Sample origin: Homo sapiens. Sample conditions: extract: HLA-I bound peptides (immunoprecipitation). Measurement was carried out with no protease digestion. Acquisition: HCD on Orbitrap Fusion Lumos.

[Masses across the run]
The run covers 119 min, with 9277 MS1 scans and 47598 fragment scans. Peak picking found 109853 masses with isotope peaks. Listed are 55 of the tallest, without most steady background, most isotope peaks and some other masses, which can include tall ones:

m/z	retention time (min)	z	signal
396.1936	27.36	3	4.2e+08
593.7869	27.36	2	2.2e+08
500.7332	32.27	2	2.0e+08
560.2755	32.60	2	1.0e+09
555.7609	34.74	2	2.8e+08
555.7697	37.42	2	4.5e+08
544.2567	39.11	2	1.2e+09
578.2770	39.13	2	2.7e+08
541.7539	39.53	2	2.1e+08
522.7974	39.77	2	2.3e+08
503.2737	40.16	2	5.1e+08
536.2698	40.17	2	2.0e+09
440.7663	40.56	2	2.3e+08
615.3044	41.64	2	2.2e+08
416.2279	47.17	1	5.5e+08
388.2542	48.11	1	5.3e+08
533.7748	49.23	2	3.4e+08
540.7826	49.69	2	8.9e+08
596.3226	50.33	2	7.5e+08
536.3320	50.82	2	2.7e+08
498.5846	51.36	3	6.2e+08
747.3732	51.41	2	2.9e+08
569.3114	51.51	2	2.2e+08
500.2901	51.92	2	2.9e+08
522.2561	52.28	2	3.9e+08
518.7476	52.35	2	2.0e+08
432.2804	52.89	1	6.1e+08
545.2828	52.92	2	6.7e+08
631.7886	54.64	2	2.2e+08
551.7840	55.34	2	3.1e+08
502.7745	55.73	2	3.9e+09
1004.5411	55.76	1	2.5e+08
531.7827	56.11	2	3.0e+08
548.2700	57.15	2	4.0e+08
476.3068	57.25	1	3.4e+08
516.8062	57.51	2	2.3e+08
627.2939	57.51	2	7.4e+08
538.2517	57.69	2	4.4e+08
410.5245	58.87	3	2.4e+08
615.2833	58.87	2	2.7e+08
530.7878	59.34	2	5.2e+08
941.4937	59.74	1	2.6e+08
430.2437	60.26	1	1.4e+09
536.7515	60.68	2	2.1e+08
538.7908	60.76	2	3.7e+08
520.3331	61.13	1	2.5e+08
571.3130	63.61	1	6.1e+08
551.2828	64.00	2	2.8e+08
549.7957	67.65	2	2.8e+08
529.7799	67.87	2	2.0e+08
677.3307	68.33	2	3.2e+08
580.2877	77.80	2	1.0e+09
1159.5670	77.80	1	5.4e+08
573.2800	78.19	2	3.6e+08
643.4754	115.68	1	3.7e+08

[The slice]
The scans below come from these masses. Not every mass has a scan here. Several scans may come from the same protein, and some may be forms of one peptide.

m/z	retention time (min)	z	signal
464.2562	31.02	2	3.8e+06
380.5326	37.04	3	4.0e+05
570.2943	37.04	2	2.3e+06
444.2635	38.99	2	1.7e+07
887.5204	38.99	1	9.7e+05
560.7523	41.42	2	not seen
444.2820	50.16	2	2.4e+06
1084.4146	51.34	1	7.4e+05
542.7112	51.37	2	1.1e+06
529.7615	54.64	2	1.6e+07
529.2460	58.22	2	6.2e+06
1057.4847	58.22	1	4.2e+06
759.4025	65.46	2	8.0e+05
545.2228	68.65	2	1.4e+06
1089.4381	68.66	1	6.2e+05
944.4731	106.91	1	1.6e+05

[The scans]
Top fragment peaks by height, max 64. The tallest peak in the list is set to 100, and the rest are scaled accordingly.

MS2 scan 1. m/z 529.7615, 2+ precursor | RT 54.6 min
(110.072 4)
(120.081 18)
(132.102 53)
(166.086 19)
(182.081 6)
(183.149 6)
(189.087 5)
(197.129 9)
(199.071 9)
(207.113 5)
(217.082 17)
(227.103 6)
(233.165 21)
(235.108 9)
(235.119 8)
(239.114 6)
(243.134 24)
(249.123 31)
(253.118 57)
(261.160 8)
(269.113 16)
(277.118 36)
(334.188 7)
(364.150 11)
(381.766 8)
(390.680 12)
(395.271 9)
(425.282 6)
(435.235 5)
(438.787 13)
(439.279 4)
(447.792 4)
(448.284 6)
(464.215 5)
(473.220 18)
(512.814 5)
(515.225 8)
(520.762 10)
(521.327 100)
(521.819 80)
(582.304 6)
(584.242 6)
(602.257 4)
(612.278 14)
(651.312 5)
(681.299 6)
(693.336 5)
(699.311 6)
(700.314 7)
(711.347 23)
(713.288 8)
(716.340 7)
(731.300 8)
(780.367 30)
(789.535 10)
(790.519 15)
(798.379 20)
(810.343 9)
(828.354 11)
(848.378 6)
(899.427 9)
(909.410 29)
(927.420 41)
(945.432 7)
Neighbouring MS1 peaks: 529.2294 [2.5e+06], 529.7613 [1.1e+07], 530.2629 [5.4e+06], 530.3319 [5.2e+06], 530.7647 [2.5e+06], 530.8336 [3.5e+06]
Assigned peaks: 110.072: H immonium | 120.081: F immonium | 132.102: y1 | 197.129: b2 | 243.134: y2-H2O | 334.188: b3 | 364.150: int(FES) | 435.235: b4 | 464.215: b8²⁺ | 515.225: int(HTFE) | 520.762: prec-H2O²⁺ | 582.304: b5 | 612.278: int(PHTFE) | 693.336: b6-H2O | 699.311: int(PHTFES) | 711.347: b6 | 780.367: b7-H2O | 798.379: b7 | 899.427: a8 | 909.410: b8-H2O | 927.420: b8
Potential peptides:
1. VPHTFESEL	99%

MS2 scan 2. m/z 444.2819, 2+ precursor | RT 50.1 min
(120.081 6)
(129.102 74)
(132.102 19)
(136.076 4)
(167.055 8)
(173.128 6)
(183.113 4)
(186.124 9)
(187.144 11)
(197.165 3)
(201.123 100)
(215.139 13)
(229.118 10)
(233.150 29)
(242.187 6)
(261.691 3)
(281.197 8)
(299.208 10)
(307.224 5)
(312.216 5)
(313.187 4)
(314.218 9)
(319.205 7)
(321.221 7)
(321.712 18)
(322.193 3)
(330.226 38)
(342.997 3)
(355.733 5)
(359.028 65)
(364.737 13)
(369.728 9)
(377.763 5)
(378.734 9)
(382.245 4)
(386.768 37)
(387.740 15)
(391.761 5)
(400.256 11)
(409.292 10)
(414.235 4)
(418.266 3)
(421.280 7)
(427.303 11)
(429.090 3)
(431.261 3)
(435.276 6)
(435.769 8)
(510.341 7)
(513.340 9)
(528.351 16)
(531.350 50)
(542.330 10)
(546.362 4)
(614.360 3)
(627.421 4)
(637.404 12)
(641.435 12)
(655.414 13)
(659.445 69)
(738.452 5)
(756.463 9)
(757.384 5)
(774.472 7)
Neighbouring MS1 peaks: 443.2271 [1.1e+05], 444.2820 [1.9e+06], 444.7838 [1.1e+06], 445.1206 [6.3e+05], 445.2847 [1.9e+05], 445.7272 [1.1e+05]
Assigned peaks: 132.102: y1 | 186.124: int(KG) | 201.123: a2 | 215.139: y2-H2O | 229.118: b2 | 233.150: y2 | 242.187: int(LK) | 299.208: int(LKG) | 314.218: int(KGK) | 319.205: b6-H2O²⁺ | 321.221: y6-H2O²⁺ | 321.712: y6-NH3²⁺ | 330.226: y6²⁺ | 369.728: b7-H2O²⁺ | 377.763: y7-H2O²⁺ | 378.734: b7²⁺ | 386.768: y7²⁺ | 400.256: int(GKLT) | 414.235: b4 | 427.303: int(LKGK) | 435.276: prec-H2O²⁺ | 435.769: prec-NH3²⁺ | 513.340: y5-H2O | 531.350: y5 | 542.330: b5 | 627.421: a6 | 637.404: b6-H2O | 641.435: y6-H2O | 655.414: b6 | 659.445: y6 | 738.452: b7-H2O | 756.463: b7
Potential peptides:
1. DLKGKLTI	99%

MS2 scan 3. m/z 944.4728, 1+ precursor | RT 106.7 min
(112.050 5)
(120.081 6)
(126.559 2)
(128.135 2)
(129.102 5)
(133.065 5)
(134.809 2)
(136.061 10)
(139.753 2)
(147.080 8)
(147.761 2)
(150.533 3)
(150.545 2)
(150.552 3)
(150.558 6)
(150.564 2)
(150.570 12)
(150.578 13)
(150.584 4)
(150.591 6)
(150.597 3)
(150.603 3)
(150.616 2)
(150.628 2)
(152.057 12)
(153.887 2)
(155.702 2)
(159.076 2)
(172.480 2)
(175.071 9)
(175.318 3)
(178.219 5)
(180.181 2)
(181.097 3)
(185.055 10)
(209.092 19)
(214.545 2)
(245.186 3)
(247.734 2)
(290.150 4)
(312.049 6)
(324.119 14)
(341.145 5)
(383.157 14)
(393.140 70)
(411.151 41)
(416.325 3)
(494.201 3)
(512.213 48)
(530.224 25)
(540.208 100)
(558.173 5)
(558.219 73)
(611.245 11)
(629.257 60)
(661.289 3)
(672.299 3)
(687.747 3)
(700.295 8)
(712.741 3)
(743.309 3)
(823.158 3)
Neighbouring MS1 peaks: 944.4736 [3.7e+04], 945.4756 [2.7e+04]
Assigned peaks: 120.081: F immonium | 181.097: a2 | 209.092: b2 | 245.186: y2 | 290.150: int(FAA) | 324.119: b3 | 383.157: a4 | 393.140: b4-H2O | 411.151: b4 | 530.224: a5 | 540.208: b5-H2O | 558.219: b5 | 611.245: b6-H2O | 629.257: b6 | 672.299: a7 | 700.295: b7
Potential peptides:
1. (-17.03)-QPDSFAALL	99%

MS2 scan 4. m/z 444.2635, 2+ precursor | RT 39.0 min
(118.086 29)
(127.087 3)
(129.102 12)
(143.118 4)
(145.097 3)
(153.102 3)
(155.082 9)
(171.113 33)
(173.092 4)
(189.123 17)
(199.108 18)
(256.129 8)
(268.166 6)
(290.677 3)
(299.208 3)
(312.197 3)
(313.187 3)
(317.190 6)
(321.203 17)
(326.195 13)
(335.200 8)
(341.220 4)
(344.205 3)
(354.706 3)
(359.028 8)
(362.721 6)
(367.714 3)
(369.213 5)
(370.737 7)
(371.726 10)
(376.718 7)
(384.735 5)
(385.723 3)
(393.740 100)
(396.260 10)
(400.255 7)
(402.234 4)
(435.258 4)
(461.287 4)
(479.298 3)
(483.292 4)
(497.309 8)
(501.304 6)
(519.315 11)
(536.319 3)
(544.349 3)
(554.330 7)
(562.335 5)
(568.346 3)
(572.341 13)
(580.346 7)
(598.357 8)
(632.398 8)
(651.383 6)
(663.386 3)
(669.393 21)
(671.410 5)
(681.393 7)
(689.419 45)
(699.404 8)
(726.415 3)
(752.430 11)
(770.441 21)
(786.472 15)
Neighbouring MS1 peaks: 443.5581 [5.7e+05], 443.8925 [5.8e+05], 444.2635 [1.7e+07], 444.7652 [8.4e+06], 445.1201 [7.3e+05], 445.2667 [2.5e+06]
Assigned peaks: 118.086: y1 | 127.087: int(PG-CO) | 145.097: int(TA-CO) | 155.082: int(PG) | 171.113: a2 | 173.092: int(TA) | 189.123: y2 | 199.108: b2 | 256.129: b3 | 268.166: int(PGL) | 290.677: b6-H2O²⁺ | 299.208: int(GLK) | 341.220: a4 | 369.213: b4 | 376.718: b8-H2O²⁺ | 384.735: y8-H2O²⁺ | 385.723: b8²⁺ | 393.740: y8²⁺ | 396.260: int(PGLK) | 400.255: int(GLKT) | 402.234: int(KTTA) | 435.258: prec-H2O²⁺ | 479.298: b5-H2O | 497.309: b5 | 501.304: y5-H2O | 519.315: y5 | 580.346: b6-H2O | 598.357: b6 | 632.398: y6 | 671.410: y7-H2O | 681.393: b7-H2O | 689.419: y7 | 699.404: b7 | 752.430: b8-H2O | 770.441: b8 | 786.472: y8
Potential peptides:
1. TPGLKTTAV	99%

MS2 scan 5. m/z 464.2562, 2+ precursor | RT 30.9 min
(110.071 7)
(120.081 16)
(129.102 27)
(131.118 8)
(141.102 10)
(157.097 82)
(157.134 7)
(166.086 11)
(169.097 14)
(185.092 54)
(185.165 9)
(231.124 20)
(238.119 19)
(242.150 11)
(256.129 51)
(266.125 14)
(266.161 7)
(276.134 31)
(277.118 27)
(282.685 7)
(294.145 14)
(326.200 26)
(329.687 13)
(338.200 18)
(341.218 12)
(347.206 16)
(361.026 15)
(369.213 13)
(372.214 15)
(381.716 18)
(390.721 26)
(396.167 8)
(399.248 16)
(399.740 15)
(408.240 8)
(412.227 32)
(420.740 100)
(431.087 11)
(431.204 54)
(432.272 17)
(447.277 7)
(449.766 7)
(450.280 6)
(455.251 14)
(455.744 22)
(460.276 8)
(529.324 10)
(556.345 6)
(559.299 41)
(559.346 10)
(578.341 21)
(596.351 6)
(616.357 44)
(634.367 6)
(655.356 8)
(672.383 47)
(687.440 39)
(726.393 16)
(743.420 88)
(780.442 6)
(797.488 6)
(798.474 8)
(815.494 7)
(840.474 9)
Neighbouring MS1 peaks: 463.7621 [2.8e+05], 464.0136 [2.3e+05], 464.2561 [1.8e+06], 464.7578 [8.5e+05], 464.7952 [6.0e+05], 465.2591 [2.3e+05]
Assigned peaks: 110.071: H immonium | 120.081: F immonium | 141.102: int(PA-CO) | 157.097: a2 | 166.086: y1 | 169.097: int(PA) | 185.092: b2 | 238.119: b3-H2O | 256.129: b3 | 266.125: int(HQ) | 266.161: int(KH) | 276.134: y2-H2O | 277.118: y2-NH3 | 294.145: y2 | 341.218: a4 | 369.213: b4 | 372.214: y6²⁺ | 381.716: b7²⁺ | 412.227: y7-NH3²⁺ | 420.740: y7²⁺ | 431.204: y3 | 450.280: int(AIKH) | 455.251: prec-H2O²⁺ | 455.744: prec-NH3²⁺ | 559.299: y4 | 616.357: b6-H2O | 634.367: b6 | 655.356: y5-NH3 | 672.383: y5 | 726.393: y6-NH3 | 743.420: y6 | 840.474: y7
Potential peptides:
1. SPAIKHQF	99%

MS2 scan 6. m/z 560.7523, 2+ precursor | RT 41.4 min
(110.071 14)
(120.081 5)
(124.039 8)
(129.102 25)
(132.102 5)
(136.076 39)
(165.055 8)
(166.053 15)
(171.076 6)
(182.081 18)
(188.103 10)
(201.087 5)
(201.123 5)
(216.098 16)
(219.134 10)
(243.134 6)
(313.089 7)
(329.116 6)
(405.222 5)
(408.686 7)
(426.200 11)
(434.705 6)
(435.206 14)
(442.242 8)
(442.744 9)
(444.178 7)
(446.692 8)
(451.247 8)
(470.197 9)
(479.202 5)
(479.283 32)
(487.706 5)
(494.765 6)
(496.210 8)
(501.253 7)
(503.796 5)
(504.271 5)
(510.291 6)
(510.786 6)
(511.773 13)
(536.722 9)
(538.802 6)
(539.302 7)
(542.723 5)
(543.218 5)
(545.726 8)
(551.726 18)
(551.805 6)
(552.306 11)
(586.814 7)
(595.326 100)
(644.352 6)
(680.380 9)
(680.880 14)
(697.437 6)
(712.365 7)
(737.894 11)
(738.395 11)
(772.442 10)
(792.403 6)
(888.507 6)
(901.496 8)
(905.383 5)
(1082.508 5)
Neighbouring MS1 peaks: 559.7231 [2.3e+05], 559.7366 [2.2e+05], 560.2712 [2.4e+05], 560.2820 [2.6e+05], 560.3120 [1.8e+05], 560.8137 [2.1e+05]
Assigned peaks: 120.081: F immonium | 136.076: Y immonium | 182.081: y1 | 188.103: a2 | 216.098: b2 | 329.116: y2 | 712.365: y6-CH4SO | 792.403: b7
Potential peptides:
1. NTEFKATM(+15.99)Y	90%

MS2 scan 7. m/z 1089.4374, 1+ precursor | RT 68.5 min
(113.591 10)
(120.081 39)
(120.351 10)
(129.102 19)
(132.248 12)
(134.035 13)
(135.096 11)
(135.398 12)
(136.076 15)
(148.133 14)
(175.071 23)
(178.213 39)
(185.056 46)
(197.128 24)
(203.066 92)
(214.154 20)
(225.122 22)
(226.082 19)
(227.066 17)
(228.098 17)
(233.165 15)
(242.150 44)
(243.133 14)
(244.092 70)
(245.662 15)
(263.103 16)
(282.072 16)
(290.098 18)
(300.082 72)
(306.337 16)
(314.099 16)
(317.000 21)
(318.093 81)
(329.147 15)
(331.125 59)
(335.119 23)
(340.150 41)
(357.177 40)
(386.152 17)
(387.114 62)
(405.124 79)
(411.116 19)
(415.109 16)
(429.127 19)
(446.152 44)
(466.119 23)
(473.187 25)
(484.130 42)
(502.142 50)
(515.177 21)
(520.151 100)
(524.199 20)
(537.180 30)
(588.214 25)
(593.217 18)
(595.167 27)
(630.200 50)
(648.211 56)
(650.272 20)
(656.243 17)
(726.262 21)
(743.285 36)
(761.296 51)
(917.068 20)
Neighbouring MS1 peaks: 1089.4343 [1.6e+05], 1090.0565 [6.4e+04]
Assigned peaks: 120.081: F immonium | 136.076: Y immonium | 175.071: a2 | 203.066: b2 | 290.098: a3 | 318.093: b3 | 329.147: y2 | 331.125: int(SDQ) | 357.177: int(DQL) | 387.114: b4-H2O | 405.124: b4 | 446.152: int(DSDQ) | 502.142: b5-H2O | 520.151: b5 | 630.200: b6-H2O | 648.211: b6 | 743.285: b7-H2O | 761.296: b7
Potential peptides:
1. DSDSDQLFY	99%

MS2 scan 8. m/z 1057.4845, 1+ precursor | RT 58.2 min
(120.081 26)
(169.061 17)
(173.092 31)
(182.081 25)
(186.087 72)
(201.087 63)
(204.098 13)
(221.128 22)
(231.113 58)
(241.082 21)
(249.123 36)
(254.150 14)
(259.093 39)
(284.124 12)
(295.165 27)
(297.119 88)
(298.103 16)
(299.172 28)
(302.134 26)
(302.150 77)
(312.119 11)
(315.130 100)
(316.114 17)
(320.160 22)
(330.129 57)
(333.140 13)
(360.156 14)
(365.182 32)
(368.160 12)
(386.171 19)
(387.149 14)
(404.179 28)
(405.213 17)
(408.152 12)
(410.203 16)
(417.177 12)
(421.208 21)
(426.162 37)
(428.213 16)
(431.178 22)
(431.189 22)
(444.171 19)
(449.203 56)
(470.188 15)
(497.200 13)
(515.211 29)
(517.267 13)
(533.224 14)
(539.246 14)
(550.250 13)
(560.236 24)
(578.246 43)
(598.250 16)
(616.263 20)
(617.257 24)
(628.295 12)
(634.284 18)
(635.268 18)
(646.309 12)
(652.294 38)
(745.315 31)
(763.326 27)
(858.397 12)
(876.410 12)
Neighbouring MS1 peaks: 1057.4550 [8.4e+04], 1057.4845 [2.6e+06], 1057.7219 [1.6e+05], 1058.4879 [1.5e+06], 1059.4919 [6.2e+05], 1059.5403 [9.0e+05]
Assigned peaks: 120.081: F immonium | 182.081: y1 | 221.128: a2 | 249.123: b2 | 284.124: int(TAE-H2O) | 295.165: y2 | 297.119: int(EGQ-H2O) | 298.103: int(EEG-H2O) | 299.172: int(GQL) | 302.134: int(TAE) | 312.119: int(AEE-H2O) | 315.130: int(EGQ) | 316.114: int(EEG) | 320.160: b3 | 330.129: int(AEE) | 387.149: int(AEEG) | 405.213: y3-H2O | 421.208: a4 | 428.213: int(EGQL) | 431.178: int(TAEE) | 431.189: b4-H2O | 444.171: int(EEGQ) | 449.203: b4 | 550.250: a5 | 560.236: b5-H2O | 578.246: b5 | 617.257: b6-H2O | 635.268: b6 | 745.315: b7-H2O | 763.326: b7 | 858.397: b8-H2O | 876.410: b8
Potential peptides:
1. FTAEEGQLY	99%

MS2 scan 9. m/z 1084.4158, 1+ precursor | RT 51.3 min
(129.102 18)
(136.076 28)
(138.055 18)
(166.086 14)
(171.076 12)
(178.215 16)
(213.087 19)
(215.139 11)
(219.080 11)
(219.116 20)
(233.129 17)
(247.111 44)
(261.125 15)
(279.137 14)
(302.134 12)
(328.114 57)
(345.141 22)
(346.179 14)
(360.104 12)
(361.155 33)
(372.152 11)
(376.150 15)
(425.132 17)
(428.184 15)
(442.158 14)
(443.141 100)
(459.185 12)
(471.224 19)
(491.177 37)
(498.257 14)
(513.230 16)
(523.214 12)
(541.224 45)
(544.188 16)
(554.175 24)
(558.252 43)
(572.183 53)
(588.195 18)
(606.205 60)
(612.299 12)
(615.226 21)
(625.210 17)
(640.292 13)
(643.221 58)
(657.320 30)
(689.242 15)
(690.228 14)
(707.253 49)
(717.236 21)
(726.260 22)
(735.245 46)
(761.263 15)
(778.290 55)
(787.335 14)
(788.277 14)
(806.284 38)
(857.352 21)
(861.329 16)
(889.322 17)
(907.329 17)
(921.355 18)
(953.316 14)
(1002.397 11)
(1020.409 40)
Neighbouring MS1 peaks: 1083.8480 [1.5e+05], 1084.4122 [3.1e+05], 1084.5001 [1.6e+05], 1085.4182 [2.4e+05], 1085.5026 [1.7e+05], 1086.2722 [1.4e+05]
Assigned peaks: 136.076: Y immonium | 215.139: y2-CH4SO | 233.129: a2 | 261.125: b2 | 279.137: y2 | 328.114: int(PDD) | 360.104: int(DDE) | 376.150: b3 | 443.141: int(PDDD) | 491.177: b4 | 572.183: int(PDDDE) | 588.195: b5-H2O | 606.205: b5 | 643.221: int(PDDDEA) | 707.253: a6 | 717.236: b6-H2O | 735.245: b6 | 778.290: a7 | 788.277: b7-H2O | 806.284: b7 | 857.352: y8-CH4SO | 889.322: b8-CH4SO | 921.355: y8 | 953.316: b8 | 1020.409: prec-CH4SO
Potential peptides:
1. YPDDDEAM(+15.99)L	99%

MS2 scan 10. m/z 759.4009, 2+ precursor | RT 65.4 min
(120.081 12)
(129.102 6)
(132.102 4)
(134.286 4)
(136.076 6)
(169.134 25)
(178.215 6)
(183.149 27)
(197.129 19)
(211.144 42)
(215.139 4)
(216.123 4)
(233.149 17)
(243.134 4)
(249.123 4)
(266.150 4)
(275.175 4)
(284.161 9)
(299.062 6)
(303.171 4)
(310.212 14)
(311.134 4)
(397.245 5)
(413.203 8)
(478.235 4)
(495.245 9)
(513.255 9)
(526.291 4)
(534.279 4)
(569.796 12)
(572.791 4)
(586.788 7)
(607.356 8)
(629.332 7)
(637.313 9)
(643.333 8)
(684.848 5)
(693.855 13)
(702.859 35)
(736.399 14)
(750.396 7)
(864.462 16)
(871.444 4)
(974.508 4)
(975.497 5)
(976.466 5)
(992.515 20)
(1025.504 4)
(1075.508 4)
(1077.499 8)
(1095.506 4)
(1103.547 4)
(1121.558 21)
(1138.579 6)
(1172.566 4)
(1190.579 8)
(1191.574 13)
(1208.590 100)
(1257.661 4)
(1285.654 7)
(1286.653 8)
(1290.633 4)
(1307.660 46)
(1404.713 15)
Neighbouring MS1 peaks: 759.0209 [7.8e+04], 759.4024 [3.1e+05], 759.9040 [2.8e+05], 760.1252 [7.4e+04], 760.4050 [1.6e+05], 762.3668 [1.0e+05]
Assigned peaks: 120.081: F immonium | 132.102: y1 | 169.134: int(PV-CO) | 183.149: a2 | 197.129: int(PV) | 211.144: b2 | 215.139: y2-H2O | 233.149: y2 | 249.123: int(FT) | 266.150: int(PVS-H2O) | 284.161: int(PVS) | 310.212: b3 | 397.245: b4 | 413.203: int(PVSE) | 526.291: b5 | 534.279: b9²⁺ | 569.796: b10²⁺ | 607.356: y5 | 637.313: b6-NH3 | 643.333: b11²⁺ | 684.848: b12-H2O²⁺ | 693.855: b12²⁺ | 702.859: y12²⁺ | 736.399: y6 | 750.396: prec-H2O²⁺ | 864.462: y7 | 974.508: y8-H2O | 975.497: y8-NH3 | 992.515: y8 | 1103.547: y9-H2O | 1121.558: y9 | 1138.579: b10 | 1190.579: y10-H2O | 1191.574: y10-NH3 | 1208.590: y10 | 1257.661: a11 | 1285.654: b11 | 1286.653: b11 13C | 1290.633: y11-NH3 | 1307.660: y11 | 1404.713: y12
Potential peptides:
1. LPVSEQQERAFTL	99%

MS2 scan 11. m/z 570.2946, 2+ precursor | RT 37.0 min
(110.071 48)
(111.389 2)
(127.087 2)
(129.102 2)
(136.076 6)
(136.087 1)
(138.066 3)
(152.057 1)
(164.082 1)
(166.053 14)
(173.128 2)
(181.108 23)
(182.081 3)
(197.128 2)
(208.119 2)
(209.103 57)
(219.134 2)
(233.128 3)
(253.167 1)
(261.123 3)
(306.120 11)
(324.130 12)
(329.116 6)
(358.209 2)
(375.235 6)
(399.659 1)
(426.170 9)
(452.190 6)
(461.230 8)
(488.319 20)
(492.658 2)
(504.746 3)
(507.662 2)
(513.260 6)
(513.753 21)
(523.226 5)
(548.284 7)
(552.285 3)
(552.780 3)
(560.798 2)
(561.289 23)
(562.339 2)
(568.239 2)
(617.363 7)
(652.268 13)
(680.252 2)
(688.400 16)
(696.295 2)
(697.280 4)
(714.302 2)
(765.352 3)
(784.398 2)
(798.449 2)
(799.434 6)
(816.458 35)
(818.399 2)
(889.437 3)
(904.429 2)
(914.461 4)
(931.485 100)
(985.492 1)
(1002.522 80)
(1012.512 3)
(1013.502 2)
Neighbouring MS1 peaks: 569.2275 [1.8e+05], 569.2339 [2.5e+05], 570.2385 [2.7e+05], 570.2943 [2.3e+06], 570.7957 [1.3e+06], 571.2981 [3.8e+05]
Assigned peaks: 110.071: H immonium | 181.108: a2 | 209.103: b2 | 219.134: y2 | 306.120: b3-H2O | 324.130: b3 | 358.209: y3-NH3 | 375.235: y3 | 452.190: b4 | 461.230: b8²⁺ | 488.319: y4 | 504.746: b9²⁺ | 523.226: b5 | 561.289: prec-H2O²⁺ | 617.363: y5 | 652.268: b6 | 688.400: y6 | 765.352: b7 | 798.449: y7-H2O | 799.434: y7-NH3 | 816.458: y7 | 904.429: b8-NH3 | 914.461: y8-NH3 | 931.485: y8 | 985.492: y9-NH3 | 1002.522: y9
Potential peptides:
1. HADQAEIRSL	99%

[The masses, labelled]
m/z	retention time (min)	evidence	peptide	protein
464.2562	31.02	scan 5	SPAIKHQF	A1BG
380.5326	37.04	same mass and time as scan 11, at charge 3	HADQAEIRSL	IFIT3 (or a close relative)
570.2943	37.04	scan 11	HADQAEIRSL	IFIT3 (or a close relative)
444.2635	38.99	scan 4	TPGLKTTAV	A1BG
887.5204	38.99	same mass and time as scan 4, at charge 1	TPGLKTTAV	A1BG
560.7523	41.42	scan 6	NTEFKATM(+15.99)Y	IFIT3
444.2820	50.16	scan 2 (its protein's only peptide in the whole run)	DLKGKLTI	MICU1 (rests on one peptide)
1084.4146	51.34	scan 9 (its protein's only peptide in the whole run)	YPDDDEAM(+15.99)L	ANKLE2 (rests on one peptide)
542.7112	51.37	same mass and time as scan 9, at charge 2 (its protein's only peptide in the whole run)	YPDDDEAM(+15.99)L	ANKLE2 (rests on one peptide)
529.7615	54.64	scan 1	VPHTFESEL	A1BG
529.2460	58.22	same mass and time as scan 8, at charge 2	FTAEEGQLY	AR
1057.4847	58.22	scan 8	FTAEEGQLY	AR
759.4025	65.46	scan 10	LPVSEQQERAFTL	PSMD13
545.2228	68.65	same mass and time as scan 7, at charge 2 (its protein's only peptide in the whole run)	DSDSDQLFY	PLOD1 (rests on one peptide)
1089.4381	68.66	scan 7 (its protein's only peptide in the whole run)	DSDSDQLFY	PLOD1 (rests on one peptide)
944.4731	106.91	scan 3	(-17.03)-QPDSFAALL	AR

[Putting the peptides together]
- Scans 1, 4 and 5: 3 peptides of Alpha-1B-glycoprotein (A1BG, P04217). These scans cover residues 74-81, 130-138 and 476-484 of its 495 residues.
- Scans 3 and 8: 2 peptides of Androgen receptor (AR, P10275). These scans cover residues 439-447 and 694-702 of its 920 residues.
- Scans 6 and 11: 2 peptides of Interferon-induced protein with tetratricopeptide repeats 3 (IFIT3, O14879). These scans cover residues 46-54 and 85-94 of its 490 residues. 1 of the peptides could also come from a close relative.